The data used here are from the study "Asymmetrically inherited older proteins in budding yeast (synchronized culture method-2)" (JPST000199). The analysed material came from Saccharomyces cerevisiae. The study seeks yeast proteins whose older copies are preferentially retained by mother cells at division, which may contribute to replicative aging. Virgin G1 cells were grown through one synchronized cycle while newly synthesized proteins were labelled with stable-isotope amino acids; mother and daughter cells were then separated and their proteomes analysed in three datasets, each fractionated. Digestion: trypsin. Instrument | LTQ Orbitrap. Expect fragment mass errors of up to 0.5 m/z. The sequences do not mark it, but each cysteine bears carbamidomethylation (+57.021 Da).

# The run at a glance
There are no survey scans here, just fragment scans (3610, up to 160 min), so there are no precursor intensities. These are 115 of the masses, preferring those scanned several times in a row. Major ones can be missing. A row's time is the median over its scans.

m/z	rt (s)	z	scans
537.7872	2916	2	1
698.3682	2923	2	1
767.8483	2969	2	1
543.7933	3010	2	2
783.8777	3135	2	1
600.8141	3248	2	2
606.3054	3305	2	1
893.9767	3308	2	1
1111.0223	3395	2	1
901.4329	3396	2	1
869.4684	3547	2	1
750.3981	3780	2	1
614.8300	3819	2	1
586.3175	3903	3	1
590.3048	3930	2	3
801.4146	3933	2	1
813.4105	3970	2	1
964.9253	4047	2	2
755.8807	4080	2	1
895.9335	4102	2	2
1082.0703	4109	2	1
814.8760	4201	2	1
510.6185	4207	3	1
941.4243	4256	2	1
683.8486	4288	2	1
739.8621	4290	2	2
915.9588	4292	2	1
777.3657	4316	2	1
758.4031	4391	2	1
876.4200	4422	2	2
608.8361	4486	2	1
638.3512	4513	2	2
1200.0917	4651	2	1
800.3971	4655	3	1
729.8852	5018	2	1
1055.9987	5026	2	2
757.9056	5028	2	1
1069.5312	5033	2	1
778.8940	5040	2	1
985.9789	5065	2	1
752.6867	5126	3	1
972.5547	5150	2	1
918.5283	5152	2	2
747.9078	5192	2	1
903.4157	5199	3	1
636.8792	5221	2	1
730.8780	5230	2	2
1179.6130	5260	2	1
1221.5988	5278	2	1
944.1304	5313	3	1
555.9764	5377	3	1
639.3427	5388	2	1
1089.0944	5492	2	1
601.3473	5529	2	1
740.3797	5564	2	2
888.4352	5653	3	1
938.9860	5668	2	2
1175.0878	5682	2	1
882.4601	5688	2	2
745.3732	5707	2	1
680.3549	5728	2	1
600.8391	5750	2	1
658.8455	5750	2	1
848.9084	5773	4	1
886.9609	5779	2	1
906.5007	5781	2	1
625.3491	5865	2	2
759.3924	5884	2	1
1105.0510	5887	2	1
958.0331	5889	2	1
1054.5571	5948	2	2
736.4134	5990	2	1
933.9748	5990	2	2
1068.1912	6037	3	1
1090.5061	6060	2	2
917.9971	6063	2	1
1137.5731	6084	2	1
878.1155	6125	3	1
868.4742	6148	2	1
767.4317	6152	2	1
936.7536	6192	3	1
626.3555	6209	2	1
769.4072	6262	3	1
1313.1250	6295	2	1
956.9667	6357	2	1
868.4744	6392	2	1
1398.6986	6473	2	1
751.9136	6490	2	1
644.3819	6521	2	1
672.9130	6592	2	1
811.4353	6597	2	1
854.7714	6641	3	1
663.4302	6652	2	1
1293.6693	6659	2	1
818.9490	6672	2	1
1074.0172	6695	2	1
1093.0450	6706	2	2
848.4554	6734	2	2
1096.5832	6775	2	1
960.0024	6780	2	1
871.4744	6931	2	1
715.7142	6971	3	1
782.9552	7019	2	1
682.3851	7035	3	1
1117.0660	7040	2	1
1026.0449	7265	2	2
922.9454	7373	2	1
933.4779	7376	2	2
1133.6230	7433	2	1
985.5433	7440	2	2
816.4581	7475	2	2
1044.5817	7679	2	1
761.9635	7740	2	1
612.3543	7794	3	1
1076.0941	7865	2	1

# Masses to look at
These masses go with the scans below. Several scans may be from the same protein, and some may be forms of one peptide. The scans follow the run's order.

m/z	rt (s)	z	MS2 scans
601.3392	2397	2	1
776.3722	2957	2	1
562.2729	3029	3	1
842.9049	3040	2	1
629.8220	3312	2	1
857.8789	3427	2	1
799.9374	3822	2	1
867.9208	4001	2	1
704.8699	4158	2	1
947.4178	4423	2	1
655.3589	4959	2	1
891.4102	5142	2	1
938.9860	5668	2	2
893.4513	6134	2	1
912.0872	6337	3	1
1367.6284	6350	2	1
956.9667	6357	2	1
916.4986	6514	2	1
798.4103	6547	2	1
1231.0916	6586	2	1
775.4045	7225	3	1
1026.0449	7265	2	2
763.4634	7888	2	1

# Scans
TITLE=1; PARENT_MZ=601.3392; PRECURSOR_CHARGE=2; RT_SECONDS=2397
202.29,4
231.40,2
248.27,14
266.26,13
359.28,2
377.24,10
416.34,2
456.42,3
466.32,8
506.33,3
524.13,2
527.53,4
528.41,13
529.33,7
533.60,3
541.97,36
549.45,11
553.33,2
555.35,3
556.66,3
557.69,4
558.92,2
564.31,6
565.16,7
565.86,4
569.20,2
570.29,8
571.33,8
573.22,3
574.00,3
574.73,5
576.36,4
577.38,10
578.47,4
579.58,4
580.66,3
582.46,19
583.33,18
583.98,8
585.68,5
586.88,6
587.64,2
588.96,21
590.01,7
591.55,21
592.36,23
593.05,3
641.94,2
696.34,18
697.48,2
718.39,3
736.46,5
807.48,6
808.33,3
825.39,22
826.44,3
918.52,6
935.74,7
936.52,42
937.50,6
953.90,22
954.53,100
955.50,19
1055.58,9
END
Ranking:
  LK(+6)EETEAELK(+6) [high, 99%]
Fragment ions: 954.53 -> y8, 936.52 -> b8, 592.36 -> parent-H2O(2+), 825.39 -> y7, 955.50 -> y8 iso1, 696.34 -> y6, 248.27 -> b2, 266.26 -> y2, 577.38 -> y5-H2O, 377.24 -> b3, 466.32 -> y4, 918.52 -> b8-H2O, 736.46 -> b6, 578.47 -> y5-H2O iso1, 506.33 -> b4, 826.44 -> y7 iso1, 718.39 -> b6-H2O, 697.48 -> y6 iso1, 359.28 -> b3-H2O

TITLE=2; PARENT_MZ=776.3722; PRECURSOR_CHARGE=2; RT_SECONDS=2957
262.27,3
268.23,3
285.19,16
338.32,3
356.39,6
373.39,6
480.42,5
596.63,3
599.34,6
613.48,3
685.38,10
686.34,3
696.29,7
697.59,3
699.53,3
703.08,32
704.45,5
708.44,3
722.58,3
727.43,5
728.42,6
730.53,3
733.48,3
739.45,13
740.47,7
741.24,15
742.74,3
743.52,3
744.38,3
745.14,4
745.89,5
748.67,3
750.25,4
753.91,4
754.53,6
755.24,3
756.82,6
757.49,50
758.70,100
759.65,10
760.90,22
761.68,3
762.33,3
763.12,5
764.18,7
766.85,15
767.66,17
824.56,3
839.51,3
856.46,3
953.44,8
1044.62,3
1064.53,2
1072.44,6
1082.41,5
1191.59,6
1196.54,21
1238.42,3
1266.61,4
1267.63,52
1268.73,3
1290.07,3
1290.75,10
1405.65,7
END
Ranking:
  FHANEEQSELVDK(+6) [high, 99%]
Fragment ions: 1267.63 -> y11, 703.08 -> y12(2+), 1196.54 -> y10, 767.66 -> parent-H2O(2+), 285.19 -> b2, 953.44 -> y8, 696.29 -> y6, 1072.44 -> b9, 728.42 -> b6, 599.34 -> b5, 1082.41 -> y9, 480.42 -> y4, 1266.61 -> b11-H2O, 1268.73 -> y11 iso1, 824.56 -> y7, 338.32 -> b3-H2O, 856.46 -> b7, 268.23 -> y2, 1064.53 -> y9-H2O

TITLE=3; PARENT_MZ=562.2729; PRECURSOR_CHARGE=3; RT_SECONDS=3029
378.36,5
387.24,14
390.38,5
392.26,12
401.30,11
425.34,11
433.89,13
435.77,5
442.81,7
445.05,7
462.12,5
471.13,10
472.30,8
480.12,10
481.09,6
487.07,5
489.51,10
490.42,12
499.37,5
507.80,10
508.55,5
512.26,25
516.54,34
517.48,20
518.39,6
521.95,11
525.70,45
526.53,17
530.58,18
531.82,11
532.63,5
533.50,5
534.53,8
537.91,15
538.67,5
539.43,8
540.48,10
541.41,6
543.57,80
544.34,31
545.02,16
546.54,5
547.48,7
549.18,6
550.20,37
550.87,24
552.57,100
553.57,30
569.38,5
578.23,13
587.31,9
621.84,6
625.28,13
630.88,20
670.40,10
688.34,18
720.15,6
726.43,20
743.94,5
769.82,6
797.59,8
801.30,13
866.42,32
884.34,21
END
Ranking:
  NNKDDTISATISYDK [high, 99%]
Fragment ions: 550.20 -> y10(2+), 512.26 -> y4, 884.34 -> y8, 726.43 -> y6, 630.88 -> b12(2+), 688.34 -> b6, 625.28 -> y5, 801.30 -> b7, 401.30 -> b7(2+), 425.34 -> y3, 521.95 -> b10-H2O(2+), 480.12 -> b9(2+), 587.31 -> b5 or b11(2+), 442.81 -> y8(2+), 769.82 -> b14(2+), 499.37 -> y9(2+)

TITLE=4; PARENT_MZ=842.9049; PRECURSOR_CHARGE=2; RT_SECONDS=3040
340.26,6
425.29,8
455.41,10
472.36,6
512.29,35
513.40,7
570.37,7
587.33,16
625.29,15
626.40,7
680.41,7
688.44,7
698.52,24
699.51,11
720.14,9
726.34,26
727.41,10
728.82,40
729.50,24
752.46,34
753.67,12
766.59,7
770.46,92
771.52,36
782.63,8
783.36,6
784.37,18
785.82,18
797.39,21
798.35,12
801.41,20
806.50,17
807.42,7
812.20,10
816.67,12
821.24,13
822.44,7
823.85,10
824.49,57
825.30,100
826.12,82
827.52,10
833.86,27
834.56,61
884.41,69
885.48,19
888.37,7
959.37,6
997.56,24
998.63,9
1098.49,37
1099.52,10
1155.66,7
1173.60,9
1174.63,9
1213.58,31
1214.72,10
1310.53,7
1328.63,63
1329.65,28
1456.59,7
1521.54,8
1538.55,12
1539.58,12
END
The same neutral mass as scan 3, in a different charge state and at about the same time. The peaks in common include scan 3's b6, b7, y3, y4, y5, y6 and y8.
Ranking:
  NNKDDTISATISYDK [high, 99%]
Fragment ions: 884.41 -> y8, 1328.63 -> y12, 728.82 -> y13(2+), 1098.49 -> y10, 512.29 -> y4, 1213.58 -> y11, 1329.65 -> y12 iso1, 833.86 -> parent-H2O(2+), 726.34 -> y6, 997.56 -> y9, 797.39 -> y7, 801.41 -> b7, 885.48 -> y8 iso1, 785.82 -> y14(2+), 784.37 -> b7-NH3, 587.33 -> b5 or b11(2+), 625.29 -> y5, 1538.55 -> b14, 1539.58 -> b14 iso1, 798.35 -> y7 iso1, 1099.52 -> y10 iso1, 1214.72 -> y11 iso1, 727.41 -> y6 iso1, 1173.60 -> b11, 998.63 -> y9 iso1, 425.29 -> y3, 1310.53 -> y12-H2O, 626.40 -> y5 iso1, 513.40 -> y4 iso1, 1456.59 -> y13, 1155.66 -> b11-H2O, 570.37 -> b5-NH3, 888.37 -> b8, 688.44 -> b6, 340.26 -> b3-NH3, 783.36 -> b7-H2O, 959.37 -> b9, 472.36 -> b4

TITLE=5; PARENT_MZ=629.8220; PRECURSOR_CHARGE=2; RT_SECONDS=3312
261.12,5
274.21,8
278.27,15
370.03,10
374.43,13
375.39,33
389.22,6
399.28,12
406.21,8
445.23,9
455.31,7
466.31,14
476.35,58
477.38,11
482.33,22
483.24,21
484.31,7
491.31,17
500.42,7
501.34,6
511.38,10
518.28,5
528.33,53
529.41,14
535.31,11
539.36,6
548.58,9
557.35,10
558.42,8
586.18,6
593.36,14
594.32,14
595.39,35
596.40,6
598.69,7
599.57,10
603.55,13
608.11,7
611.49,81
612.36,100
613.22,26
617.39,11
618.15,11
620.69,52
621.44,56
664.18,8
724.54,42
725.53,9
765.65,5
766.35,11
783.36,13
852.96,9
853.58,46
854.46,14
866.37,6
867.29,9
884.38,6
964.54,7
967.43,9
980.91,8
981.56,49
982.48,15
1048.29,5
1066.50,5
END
Ranking:
  YNQEELTTVR(+6) [high, 99%]
Fragment ions: 620.69 -> parent-H2O(2+), 981.56 -> y8, 853.58 -> y7, 724.54 -> y6, 595.39 -> y5, 482.33 -> y4, 491.31 -> y8(2+), 982.48 -> y8 iso1, 278.27 -> b2, 854.46 -> y7 iso1, 535.31 -> b4, 548.58 -> y9(2+), 725.53 -> y6 iso1, 406.21 -> b3, 664.18 -> b5, 964.54 -> y8-NH3, 389.22 -> b3-NH3, 596.40 -> y5 iso1, 539.36 -> y9-H2O(2+), 261.12 -> b2-NH3, 518.28 -> b4-NH3

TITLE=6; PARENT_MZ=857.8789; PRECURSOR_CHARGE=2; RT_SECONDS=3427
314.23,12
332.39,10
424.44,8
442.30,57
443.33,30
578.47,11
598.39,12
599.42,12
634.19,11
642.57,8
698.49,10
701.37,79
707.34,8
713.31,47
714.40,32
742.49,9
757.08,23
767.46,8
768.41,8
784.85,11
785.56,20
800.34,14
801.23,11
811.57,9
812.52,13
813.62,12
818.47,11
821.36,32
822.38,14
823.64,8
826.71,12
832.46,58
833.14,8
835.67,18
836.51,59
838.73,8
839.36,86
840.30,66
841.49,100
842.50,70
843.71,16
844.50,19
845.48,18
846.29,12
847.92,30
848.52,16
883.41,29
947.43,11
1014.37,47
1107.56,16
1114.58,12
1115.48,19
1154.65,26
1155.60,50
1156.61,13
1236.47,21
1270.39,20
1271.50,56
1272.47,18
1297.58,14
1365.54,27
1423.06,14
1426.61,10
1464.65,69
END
Ranking:
  HIVEECDMPSVENR [high, 99%]
Fragment ions: 701.37 -> y6, 1464.65 -> y12, 832.46 -> y7, 442.30 -> b7(2+), 1014.37 -> b8, 883.41 -> b7, 1365.54 -> y11, 1236.47 -> y10, 1107.56 -> y9, 1297.58 -> b11, 947.43 -> y8, 1426.61 -> b12, 768.41 -> b6

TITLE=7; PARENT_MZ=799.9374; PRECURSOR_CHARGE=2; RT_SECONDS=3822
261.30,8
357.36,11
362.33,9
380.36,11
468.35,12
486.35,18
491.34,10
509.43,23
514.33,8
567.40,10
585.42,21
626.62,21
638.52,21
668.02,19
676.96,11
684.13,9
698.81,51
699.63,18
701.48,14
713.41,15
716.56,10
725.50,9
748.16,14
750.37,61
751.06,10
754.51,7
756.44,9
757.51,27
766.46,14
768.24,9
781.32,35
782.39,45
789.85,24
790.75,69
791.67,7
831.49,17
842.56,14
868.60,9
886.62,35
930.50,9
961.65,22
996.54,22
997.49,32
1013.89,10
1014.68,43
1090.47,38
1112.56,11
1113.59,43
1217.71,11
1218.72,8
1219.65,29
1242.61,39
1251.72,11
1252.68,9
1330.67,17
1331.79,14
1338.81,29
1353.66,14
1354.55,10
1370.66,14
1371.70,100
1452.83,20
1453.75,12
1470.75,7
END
Ranking: no peptide assigned

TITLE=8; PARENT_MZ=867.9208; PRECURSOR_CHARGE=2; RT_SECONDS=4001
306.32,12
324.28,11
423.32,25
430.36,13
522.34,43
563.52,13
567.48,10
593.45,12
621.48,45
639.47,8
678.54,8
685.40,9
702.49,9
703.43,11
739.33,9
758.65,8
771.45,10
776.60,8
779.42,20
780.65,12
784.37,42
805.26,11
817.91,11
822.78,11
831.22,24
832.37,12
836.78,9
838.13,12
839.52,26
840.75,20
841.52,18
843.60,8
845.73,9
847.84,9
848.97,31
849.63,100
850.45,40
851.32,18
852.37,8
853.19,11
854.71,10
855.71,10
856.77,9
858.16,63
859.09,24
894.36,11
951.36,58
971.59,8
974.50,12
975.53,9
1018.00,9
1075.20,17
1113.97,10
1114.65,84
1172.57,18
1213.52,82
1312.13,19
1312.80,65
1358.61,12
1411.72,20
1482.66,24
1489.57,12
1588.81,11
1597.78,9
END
Ranking:
  HDAVVVYGDTDSVMVK [high, 99%]
Fragment ions: 1114.65 -> y10, 1213.52 -> y11, 1312.80 -> y12, 951.36 -> y9, 621.48 -> b6, 522.34 -> b5, 784.37 -> b7, 423.32 -> b4, 1482.66 -> y14, 779.42 -> y7, 1411.72 -> y13, 1172.57 -> b11, 563.52 -> y5, 306.32 -> b3-H2O, 1489.57 -> b14, 1358.61 -> b13, 593.45 -> a6, 894.36 -> y8, 1588.81 -> b15, 324.28 -> b3, 1597.78 -> y15, 678.54 -> y6

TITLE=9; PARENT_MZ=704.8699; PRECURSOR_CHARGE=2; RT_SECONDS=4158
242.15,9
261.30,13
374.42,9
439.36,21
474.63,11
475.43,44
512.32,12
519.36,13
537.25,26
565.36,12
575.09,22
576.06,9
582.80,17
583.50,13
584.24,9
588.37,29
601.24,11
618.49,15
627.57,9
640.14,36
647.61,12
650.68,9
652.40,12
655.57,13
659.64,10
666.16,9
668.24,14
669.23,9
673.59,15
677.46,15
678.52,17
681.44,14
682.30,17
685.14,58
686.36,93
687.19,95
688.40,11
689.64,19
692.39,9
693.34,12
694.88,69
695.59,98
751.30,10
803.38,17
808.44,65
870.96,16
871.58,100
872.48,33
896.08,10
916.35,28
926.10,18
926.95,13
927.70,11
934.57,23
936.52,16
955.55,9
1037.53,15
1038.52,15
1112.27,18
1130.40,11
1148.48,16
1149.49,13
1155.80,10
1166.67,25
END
Ranking:
  EIETQGYITINK [high, 99%]
Fragment ions: 695.59 -> parent-H2O(2+), 808.44 -> y7, 475.43 -> y4, 588.37 -> y5, 1166.67 -> y10, 934.57 -> b8, 803.38 -> b7-H2O, 936.52 -> y8, 1037.53 -> y9, 261.30 -> y2, 519.36 -> y9(2+), 601.24 -> b5, 751.30 -> y6, 584.24 -> b5-NH3, 374.42 -> y3

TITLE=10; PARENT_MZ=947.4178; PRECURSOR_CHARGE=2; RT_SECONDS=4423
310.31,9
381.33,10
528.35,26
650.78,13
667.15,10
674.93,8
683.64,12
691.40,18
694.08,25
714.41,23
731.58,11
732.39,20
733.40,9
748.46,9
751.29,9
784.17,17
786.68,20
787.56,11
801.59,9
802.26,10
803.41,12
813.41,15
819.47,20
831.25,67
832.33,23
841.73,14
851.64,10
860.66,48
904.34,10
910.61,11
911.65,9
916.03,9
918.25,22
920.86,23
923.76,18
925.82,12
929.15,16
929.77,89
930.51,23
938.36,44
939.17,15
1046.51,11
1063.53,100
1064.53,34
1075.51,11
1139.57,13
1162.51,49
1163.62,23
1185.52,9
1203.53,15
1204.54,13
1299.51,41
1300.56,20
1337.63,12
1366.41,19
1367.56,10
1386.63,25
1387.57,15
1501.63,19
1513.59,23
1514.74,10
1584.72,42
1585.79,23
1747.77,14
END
Ranking:
  SSFADSHVDEQYFAYK [high, 99%]
Fragment ions: 1063.53 -> y8, 831.25 -> b8, 1162.51 -> y9, 860.66 -> y14(2+), 938.36 -> parent-H2O(2+), 1584.72 -> b14, 1299.51 -> y10, 1064.53 -> y8 iso1, 528.35 -> y4, 1386.63 -> y11, 694.08 -> y11(2+), 832.33 -> b8 iso1, 1585.79 -> b14 iso1, 1513.59 -> b13, 1163.62 -> y9 iso1, 714.41 -> b7-H2O, 930.51 -> y7-H2O, 819.47 -> y6, 732.39 -> b7, 1300.56 -> y10 iso1, 1366.41 -> b12, 1501.63 -> y12, 691.40 -> y5, 813.41 -> b8-H2O, 1387.57 -> y11 iso1, 1203.53 -> b11, 1747.77 -> b15, 1204.54 -> b11 iso1, 1075.51 -> b10, 1046.51 -> y8-NH3, 1514.74 -> b13 iso1, 1367.56 -> b12 iso1, 381.33 -> y3, 310.31 -> y2, 1185.52 -> b11-H2O, 751.29 -> y12(2+), 733.40 -> b7 iso1

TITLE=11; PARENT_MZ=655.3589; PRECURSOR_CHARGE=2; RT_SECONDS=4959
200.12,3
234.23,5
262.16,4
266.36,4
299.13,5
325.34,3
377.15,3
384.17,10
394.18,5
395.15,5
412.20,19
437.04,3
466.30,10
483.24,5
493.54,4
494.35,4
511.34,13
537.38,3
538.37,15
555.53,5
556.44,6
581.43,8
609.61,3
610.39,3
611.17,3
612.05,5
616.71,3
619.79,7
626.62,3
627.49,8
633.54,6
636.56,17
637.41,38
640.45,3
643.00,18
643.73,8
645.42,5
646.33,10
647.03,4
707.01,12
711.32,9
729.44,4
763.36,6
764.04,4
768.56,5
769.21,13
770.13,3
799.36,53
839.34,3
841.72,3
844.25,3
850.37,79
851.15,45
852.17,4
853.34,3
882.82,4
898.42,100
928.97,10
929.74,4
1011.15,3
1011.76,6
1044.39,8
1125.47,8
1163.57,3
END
Ranking:
  SPNIVFADAELK(+6) [high, 99%]
Fragment ions: 898.42 -> y8, 799.36 -> y7, 412.20 -> b4, 511.34 -> b5, 384.17 -> a4, 466.30 -> y4, 646.33 -> parent-H2O(2+), 711.32 -> b7-H2O, 1044.39 -> b10, 1125.47 -> y10, 581.43 -> y5, 483.24 -> a5, 299.13 -> b3, 394.18 -> b4-H2O, 729.44 -> b7, 494.35 -> b5-NH3, 266.36 -> y2, 640.45 -> b6-H2O, 377.15 -> y3-H2O

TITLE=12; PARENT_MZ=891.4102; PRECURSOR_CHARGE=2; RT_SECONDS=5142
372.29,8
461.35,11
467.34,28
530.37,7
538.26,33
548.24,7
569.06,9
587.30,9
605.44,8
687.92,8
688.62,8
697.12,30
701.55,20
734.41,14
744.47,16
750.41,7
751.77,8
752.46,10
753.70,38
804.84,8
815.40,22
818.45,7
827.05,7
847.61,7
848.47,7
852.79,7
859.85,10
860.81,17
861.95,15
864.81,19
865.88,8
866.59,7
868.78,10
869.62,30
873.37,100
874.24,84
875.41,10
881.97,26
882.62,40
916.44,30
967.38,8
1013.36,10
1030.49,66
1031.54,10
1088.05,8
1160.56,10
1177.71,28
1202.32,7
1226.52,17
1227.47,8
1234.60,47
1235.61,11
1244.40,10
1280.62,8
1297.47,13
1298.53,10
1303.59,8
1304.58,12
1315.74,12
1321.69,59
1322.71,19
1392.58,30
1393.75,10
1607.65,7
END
Ranking:
  EFIASGFNTNYAYER [high, 99%]
Fragment ions: 1030.49 -> y8, 1321.69 -> y11, 1234.60 -> y10, 882.62 -> parent-H2O(2+), 753.70 -> y13(2+), 538.26 -> y4, 1392.58 -> y12, 916.44 -> y7, 697.12 -> y12(2+), 1177.71 -> y9, 467.34 -> y3, 815.40 -> y6, 701.55 -> y5, 1322.71 -> y11 iso1, 1226.52 -> b11-H2O, 734.41 -> b7-H2O, 1304.58 -> y11-NH3, 1315.74 -> b12, 461.35 -> b4, 1235.61 -> y10 iso1, 1031.54 -> y8 iso1, 1393.75 -> y12 iso1, 1160.56 -> y9-NH3, 1244.40 -> b11, 752.46 -> b7, 587.30 -> b6-H2O, 1227.47 -> b11-H2O iso1, 372.29 -> b3-H2O, 605.44 -> b6, 1303.59 -> y11-H2O, 967.38 -> b9, 848.47 -> b8-H2O, 548.24 -> b5, 1607.65 -> b14, 530.37 -> b5-H2O, 866.59 -> b8, 827.05 -> y14(2+)

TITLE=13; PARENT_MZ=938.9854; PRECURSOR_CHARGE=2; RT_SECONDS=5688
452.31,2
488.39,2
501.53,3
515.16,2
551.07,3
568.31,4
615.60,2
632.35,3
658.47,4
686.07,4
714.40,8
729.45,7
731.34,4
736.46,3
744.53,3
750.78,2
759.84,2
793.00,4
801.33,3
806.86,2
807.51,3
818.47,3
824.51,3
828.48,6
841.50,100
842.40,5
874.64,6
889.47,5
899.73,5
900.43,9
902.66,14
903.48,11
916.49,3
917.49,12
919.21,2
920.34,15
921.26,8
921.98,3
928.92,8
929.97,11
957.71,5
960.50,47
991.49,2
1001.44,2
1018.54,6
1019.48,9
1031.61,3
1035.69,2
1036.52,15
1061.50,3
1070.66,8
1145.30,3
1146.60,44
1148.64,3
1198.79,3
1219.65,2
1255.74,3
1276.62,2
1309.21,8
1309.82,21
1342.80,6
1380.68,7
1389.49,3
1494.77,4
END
Ranking:
  VPDANAYWLPNENVIR(+6) [fairly high, 90%]
Fragment ions: 960.50 -> y8, 1146.60 -> y9, 1309.82 -> y10, 917.49 -> b8, 929.97 -> parent-H2O(2+), 900.43 -> b8-NH3, 714.40 -> b7-NH3, 1380.68 -> y11, 1494.77 -> y12, 731.34 -> b7, 568.31 -> b6, 551.07 -> b6-NH3

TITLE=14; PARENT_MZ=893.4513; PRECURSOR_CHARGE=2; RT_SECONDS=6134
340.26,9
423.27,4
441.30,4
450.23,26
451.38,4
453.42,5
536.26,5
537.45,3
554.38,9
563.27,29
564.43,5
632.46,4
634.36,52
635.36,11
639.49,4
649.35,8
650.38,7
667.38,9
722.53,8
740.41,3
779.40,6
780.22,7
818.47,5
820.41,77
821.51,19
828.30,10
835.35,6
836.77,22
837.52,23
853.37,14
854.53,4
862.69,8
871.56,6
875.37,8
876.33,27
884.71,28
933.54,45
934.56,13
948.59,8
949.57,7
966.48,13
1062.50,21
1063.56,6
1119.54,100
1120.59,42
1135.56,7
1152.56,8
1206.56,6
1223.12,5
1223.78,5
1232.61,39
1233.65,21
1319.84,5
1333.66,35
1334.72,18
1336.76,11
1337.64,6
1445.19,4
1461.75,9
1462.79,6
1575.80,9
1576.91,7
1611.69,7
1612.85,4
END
Ranking:
  LPNQTLGEIWALCDR [high, 99%]
Fragment ions: 1119.54 -> y9, 820.41 -> y6, 634.36 -> y5, 933.54 -> y7, 1120.59 -> y9 iso1, 1232.61 -> y10, 1333.66 -> y11, 563.27 -> y4, 884.71 -> parent-H2O(2+), 450.23 -> y3, 1233.65 -> y10 iso1, 1062.50 -> y8, 821.51 -> y6 iso1, 1334.72 -> y11 iso1, 853.37 -> b8, 934.56 -> y7 iso1, 966.48 -> b9, 635.36 -> y5 iso1, 1336.76 -> b12, 1575.80 -> y13, 667.38 -> b6, 1461.75 -> y12, 554.38 -> b5, 1152.56 -> b10, 649.35 -> b6-H2O, 948.59 -> b9-H2O, 1135.56 -> b10-NH3, 1576.91 -> y13 iso1, 1611.69 -> b14, 835.35 -> b8-H2O, 1337.64 -> b12 iso1, 1206.56 -> b11-NH3, 779.40 -> y13-H2O(2+), 1462.79 -> y12 iso1, 1063.56 -> y8 iso1, 453.42 -> b4, 1223.78 -> b11, 564.43 -> y4 iso1, 1319.84 -> b12-NH3, 536.26 -> b5-H2O, 451.38 -> y3 iso1, 1612.85 -> b14 iso1, 854.53 -> b8 iso1, 639.49 -> a6

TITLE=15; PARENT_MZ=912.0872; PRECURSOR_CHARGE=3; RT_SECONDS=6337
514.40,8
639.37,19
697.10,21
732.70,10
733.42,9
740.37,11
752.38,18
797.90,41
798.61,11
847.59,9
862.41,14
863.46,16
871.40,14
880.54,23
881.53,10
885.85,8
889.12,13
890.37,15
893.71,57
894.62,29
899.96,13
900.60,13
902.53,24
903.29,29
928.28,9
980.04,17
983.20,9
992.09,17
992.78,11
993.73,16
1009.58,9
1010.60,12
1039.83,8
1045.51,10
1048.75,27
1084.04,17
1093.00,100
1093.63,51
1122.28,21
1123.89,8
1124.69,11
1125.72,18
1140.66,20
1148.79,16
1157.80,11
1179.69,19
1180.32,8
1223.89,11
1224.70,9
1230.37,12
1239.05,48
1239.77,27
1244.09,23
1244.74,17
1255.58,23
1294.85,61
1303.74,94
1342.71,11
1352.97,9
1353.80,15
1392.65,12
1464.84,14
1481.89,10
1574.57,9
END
Ranking:
  KEYEPESTGSSFHDFLQLFDETK [high, 99%]
Fragment ions: 1093.00 -> y19(2+), 1303.74 -> y22(2+), 1294.85 -> b22(2+), 1239.05 -> y21(2+), 797.90 -> b14(2+), 1048.75 -> b18(2+), 1244.09 -> b21(2+), 880.54 -> y7, 1255.58 -> y10, 697.10 -> y11(2+) or y18(3+), 1122.28 -> b19(2+), 1140.66 -> y9, 639.37 -> y5, 1179.69 -> b20(2+), 752.38 -> y6, 992.09 -> b17(2+), 980.04 -> y17(2+), 993.73 -> y8, 862.41 -> y7-H2O or b15-H2O(2+), 871.40 -> b15(2+), 1392.65 -> y11, 1342.71 -> b12, 1157.80 -> y20(2+), 740.37 -> b13(2+), 881.53 -> y7 iso1, 983.20 -> b17-H2O(2+), 928.28 -> b16(2+) or y16-NH3(2+), 885.85 -> y15(2+), 1123.89 -> y9-NH3

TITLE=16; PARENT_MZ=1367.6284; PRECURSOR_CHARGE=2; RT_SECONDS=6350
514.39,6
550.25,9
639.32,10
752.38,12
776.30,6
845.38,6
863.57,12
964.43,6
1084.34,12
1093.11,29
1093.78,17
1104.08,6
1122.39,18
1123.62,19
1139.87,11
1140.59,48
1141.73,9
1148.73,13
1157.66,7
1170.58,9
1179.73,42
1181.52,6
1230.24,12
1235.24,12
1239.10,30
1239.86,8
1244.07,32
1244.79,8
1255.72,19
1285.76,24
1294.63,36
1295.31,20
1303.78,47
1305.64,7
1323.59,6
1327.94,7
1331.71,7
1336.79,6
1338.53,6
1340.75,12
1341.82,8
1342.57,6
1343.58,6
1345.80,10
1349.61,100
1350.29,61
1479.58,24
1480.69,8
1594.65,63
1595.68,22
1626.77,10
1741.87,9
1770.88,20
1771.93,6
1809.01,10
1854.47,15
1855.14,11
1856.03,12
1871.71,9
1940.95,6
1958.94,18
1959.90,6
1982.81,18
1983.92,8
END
The same neutral mass as scan 15, at another charge and at about the same time. The peaks in common include that scan's y5, y6, y9, y10, y19(2+), y20(2+), y21(2+) and y22(2+).
Ranking:
  KEYEPESTGSSFHDFLQLFDETK [high, 99%]
Fragment ions: 1594.65 -> b14, 1140.59 -> y9, 1303.78 -> y22(2+), 1179.73 -> b20(2+), 1294.63 -> b22(2+) or y22-H2O(2+), 1244.07 -> b21(2+), 1239.10 -> y21(2+), 1093.11 -> y19(2+), 1479.58 -> b13, 1595.68 -> b14 iso1, 1770.88 -> y15, 1123.62 -> y9-NH3, 1255.72 -> y10, 1958.94 -> y17, 1982.81 -> b17, 1148.73 -> y20-H2O(2+), 1230.24 -> y21-H2O(2+), 863.57 -> b7, 752.38 -> y6, 1626.77 -> y13, 639.32 -> y5, 1141.73 -> y9 iso1, 1741.87 -> b15, 550.25 -> b4, 1871.71 -> y16, 1480.69 -> b13 iso1, 1983.92 -> b17 iso1, 1157.66 -> y20(2+), 776.30 -> b6, 845.38 -> b7-H2O, 1771.93 -> y15 iso1, 964.43 -> b8, 1959.90 -> y17 iso1, 1940.95 -> y17-H2O

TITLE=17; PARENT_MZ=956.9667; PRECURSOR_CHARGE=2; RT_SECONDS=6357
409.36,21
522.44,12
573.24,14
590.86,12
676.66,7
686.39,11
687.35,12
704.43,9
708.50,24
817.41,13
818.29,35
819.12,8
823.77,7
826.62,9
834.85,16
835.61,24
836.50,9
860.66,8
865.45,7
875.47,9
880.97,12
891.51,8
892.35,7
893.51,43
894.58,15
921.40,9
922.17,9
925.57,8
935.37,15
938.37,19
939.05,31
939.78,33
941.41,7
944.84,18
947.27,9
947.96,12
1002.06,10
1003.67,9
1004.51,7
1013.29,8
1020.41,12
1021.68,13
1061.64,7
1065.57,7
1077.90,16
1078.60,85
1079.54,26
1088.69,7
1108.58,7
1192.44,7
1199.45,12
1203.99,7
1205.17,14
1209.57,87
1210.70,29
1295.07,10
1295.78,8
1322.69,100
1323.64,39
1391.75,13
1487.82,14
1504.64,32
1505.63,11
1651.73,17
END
Ranking:
  FENSIIMGQGQWIFDK [high, 99%]
Fragment ions: 1322.69 -> y11, 1209.57 -> y10, 1078.60 -> y9, 893.51 -> y7, 1323.64 -> y11 iso1, 1504.64 -> b13, 1210.70 -> y10 iso1, 1079.54 -> y9 iso1, 708.50 -> y5, 835.61 -> b7, 409.36 -> y3, 1651.73 -> b14, 894.58 -> y7 iso1, 1487.82 -> b13-NH3, 573.24 -> b5-H2O, 1021.68 -> y8, 817.41 -> b7-H2O, 1391.75 -> b12, 687.35 -> b6-NH3, 947.96 -> parent-H2O(2+), 522.44 -> y4, 1020.41 -> b9, 1505.63 -> b13 iso1, 686.39 -> b6-H2O, 875.47 -> b8-NH3 or y7-H2O, 704.43 -> b6, 1192.44 -> y10-NH3, 1061.64 -> y9-NH3, 676.66 -> a6

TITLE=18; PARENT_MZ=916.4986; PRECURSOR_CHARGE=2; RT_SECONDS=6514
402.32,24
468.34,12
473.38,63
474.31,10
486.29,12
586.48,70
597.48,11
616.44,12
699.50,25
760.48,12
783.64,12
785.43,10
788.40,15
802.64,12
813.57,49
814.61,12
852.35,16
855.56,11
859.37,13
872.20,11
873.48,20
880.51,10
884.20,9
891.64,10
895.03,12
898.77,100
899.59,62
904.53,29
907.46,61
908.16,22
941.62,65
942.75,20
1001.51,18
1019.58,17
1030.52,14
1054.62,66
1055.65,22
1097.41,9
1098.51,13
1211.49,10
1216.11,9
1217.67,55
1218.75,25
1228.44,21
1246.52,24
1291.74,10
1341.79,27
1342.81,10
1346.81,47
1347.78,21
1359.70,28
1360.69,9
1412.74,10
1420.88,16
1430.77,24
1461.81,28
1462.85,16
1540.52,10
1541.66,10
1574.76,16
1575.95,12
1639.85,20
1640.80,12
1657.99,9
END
Ranking:
  EKIDEYLQNIIAQVR [high, 99%]
Fragment ions: 586.48 -> y5, 1054.62 -> y9, 941.62 -> y8, 473.38 -> y4, 907.46 -> parent-H2O(2+), 1217.67 -> y10, 813.57 -> y7, 1346.81 -> y11, 1359.70 -> b11, 1461.81 -> y12, 1341.79 -> b11-H2O, 699.50 -> y6, 1218.75 -> y10 iso1, 402.32 -> y3, 1430.77 -> b12, 1055.65 -> y9 iso1, 1347.78 -> y11 iso1, 873.48 -> b7-H2O, 942.75 -> y8 iso1, 1639.85 -> b14-H2O, 1001.51 -> b8-H2O, 1019.58 -> b8, 1462.85 -> y12 iso1, 1574.76 -> y13, 760.48 -> b6-H2O, 814.61 -> y7 iso1, 486.29 -> b4, 1640.80 -> b14-H2O iso1, 1575.95 -> y13 iso1, 468.34 -> b4-H2O, 1412.74 -> b12-H2O, 1342.81 -> b11-H2O iso1, 474.31 -> y4 iso1, 1360.69 -> b11 iso1, 1657.99 -> b14

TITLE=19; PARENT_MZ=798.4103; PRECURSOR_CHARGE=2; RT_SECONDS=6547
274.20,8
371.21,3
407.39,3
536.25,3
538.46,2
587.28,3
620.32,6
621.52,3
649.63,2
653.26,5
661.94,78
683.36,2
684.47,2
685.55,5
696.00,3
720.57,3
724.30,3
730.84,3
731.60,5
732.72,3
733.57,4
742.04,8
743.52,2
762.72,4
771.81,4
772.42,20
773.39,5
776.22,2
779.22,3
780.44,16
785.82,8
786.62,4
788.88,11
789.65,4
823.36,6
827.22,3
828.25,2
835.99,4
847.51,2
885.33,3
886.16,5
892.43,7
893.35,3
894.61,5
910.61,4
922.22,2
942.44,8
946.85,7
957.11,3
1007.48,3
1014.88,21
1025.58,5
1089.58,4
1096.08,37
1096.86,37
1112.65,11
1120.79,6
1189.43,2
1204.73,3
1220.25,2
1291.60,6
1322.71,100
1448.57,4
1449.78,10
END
Ranking:
  ICPLSDNFIEFIK [high, 99%]
Fragment ions: 1322.71 -> y11, 661.94 -> y11(2+), 772.42 -> a7, 1112.65 -> y9, 1449.78 -> b12, 274.20 -> b2, 742.04 -> y12(2+), 1025.58 -> y8, 910.61 -> y7, 1007.48 -> y8-H2O, 371.21 -> b3, 407.39 -> y3, 536.25 -> y4

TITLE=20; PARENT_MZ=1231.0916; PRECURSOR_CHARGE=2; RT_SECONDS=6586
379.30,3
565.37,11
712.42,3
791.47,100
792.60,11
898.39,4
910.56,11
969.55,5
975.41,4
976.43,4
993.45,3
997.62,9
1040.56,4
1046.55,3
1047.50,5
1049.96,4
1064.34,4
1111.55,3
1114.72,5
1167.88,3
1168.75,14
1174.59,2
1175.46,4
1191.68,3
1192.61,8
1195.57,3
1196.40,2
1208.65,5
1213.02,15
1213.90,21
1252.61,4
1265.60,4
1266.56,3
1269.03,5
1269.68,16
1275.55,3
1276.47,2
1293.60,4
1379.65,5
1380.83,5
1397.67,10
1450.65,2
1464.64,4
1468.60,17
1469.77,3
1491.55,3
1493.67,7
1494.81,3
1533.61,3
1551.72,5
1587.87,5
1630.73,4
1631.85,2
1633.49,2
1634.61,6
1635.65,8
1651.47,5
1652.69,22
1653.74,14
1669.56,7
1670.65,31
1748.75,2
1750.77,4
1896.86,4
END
Ranking:
  EVPFSYLIDETM(ox)MDKPLNFR [very low, 30%]
  VGQHEHEVCDASDSTDSIPK(+4)NK(+4) [very low, 20%]
More than one peptide fits the precursor and some of the fragments.
Fragment ions for the first candidate: 1670.65 -> b14-NH3, 1397.67 -> y11, 1379.65 -> y11-H2O, 1380.83 -> y11-H2O iso1, 1064.34 -> b9, 1175.46 -> b10-H2O, 1046.55 -> b9-H2O

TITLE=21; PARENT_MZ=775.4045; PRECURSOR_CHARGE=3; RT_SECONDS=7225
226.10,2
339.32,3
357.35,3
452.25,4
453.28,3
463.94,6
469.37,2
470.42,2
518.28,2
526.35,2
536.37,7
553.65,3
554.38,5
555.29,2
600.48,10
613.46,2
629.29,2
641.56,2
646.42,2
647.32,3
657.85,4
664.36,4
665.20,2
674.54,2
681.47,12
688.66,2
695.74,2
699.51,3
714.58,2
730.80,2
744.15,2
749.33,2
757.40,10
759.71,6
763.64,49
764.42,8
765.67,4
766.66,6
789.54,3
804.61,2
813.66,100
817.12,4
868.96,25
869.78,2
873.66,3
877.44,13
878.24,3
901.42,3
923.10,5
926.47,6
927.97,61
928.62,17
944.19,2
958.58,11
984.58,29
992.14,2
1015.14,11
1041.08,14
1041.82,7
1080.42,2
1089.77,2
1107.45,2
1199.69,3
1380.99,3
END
Ranking:
  QDLLTQPTIDCLHDLVALMK [high, 99%]
Fragment ions: 813.66 -> y14(2+), 927.97 -> y16(2+), 984.58 -> y17(2+), 1041.08 -> y18(2+), 877.44 -> y15(2+), 681.47 -> b6-H2O, 1015.14 -> b18-H2O(2+), 958.58 -> b17-H2O(2+), 600.48 -> y10(2+), 926.47 -> y8, 463.94 -> y8(2+), 452.25 -> b4-H2O, 657.85 -> y11(2+), 789.54 -> y7, 699.51 -> b6, 357.35 -> b3, 1199.69 -> y10, 674.54 -> y6, 714.58 -> y12(2+), 226.10 -> b2-H2O

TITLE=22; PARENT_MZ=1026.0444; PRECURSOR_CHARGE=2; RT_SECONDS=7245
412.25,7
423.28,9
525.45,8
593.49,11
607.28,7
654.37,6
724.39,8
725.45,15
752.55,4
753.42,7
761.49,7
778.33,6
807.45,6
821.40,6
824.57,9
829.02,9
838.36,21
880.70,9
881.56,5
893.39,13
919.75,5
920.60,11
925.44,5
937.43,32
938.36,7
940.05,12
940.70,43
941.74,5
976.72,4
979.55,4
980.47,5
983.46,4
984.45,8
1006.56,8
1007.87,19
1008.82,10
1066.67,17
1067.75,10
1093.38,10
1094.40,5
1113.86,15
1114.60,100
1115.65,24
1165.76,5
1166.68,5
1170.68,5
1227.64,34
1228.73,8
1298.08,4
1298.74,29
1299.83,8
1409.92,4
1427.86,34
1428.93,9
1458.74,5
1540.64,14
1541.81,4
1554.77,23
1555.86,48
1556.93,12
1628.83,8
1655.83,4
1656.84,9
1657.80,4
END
Ranking:
  VPANEIEAISSPLMGIFEK(+6) [fairly high, 90%]
Fragment ions: 1114.60 -> y10, 940.70 -> y8, 1227.64 -> y11, 1427.86 -> y13, 937.43 -> b9, 1298.74 -> y12, 1115.65 -> y10 iso1, 725.45 -> a7, 1540.64 -> y14, 920.60 -> b9-NH3, 1093.38 -> b11-H2O, 824.57 -> b8, 1428.93 -> y13 iso1, 1299.83 -> y12 iso1, 1228.73 -> y11 iso1, 1006.56 -> b10-H2O, 525.45 -> y4-NH3, 753.42 -> b7, 607.28 -> b6-NH3, 412.25 -> y3-NH3, 938.36 -> b9 iso1, 807.45 -> b8-NH3, 941.74 -> y8 iso1, 1409.92 -> y13-H2O, 976.72 -> y18(2+), 1541.81 -> y14 iso1

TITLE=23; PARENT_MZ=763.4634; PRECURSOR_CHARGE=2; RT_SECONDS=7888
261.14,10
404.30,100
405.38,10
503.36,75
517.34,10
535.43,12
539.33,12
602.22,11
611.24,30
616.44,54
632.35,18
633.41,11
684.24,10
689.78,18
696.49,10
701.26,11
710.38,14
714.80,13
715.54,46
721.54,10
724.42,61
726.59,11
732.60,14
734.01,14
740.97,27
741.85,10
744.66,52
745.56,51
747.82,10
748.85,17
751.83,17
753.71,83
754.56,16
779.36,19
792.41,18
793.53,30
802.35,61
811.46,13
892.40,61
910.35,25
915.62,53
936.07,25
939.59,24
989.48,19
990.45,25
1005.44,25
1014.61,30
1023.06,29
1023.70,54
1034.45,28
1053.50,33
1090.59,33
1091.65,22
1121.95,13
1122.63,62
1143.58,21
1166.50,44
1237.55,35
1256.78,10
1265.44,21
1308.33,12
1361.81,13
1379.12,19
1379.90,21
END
Ranking:
  VAVLEVISVLVDAAK [high, 99%]
Fragment ions: 404.30 -> y4, 503.36 -> y5, 1122.63 -> b11, 724.42 -> b7, 802.35 -> y8, 1023.70 -> b10, 616.44 -> y6, 915.62 -> y9, 715.54 -> y7, 1237.55 -> b12, 793.53 -> b8-H2O, 611.24 -> b6, 1014.61 -> y10, 910.35 -> b9, 1143.58 -> y11, 1379.90 -> b14, 811.46 -> b8, 1361.81 -> b14-H2O, 1256.78 -> y12, 405.38 -> y4 iso1

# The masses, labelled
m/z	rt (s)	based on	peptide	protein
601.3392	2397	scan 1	LK(+6)EETEAELK(+6)	RRP8
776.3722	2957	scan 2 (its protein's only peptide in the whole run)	FHANEEQSELVDK(+6)	NGL2 (rests on one peptide)
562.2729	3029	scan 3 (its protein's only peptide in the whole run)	NNKDDTISATISYDK	GAS3 (rests on one peptide)
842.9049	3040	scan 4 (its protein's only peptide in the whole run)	NNKDDTISATISYDK	GAS3 (rests on one peptide)
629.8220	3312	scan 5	YNQEELTTVR(+6)	KAP122
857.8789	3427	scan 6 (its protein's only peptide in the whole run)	HIVEECDMPSVENR	DBP1 (rests on one peptide)
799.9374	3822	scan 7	unknown	-
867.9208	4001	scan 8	HDAVVVYGDTDSVMVK	POL3
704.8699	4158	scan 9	EIETQGYITINK	UTP9
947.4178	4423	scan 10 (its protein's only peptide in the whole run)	SSFADSHVDEQYFAYK	DSL1 (rests on one peptide)
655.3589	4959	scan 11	SPNIVFADAELK(+6)	ALD4
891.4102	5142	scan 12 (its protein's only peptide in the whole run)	EFIASGFNTNYAYER	TFB3 (rests on one peptide)
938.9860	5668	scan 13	VPDANAYWLPNENVIR(+6)	LAT1
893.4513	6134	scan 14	LPNQTLGEIWALCDR	EDE1
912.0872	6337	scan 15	KEYEPESTGSSFHDFLQLFDETK	ABP1
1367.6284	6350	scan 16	KEYEPESTGSSFHDFLQLFDETK	ABP1
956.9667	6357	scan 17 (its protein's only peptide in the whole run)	FENSIIMGQGQWIFDK	APM3 (rests on one peptide)
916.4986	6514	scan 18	EKIDEYLQNIIAQVR	RPA135
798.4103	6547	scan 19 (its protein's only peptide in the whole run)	ICPLSDNFIEFIK	TVP18 (rests on one peptide)
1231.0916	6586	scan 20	EVPFSYLIDETM(ox)MDKPLNFR (only a guess)	-
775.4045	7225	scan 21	QDLLTQPTIDCLHDLVALMK	SEC31
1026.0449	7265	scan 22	VPANEIEAISSPLMGIFEK(+6)	GDI1
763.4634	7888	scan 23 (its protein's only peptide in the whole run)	VAVLEVISVLVDAAK	HEF3 (rests on one peptide)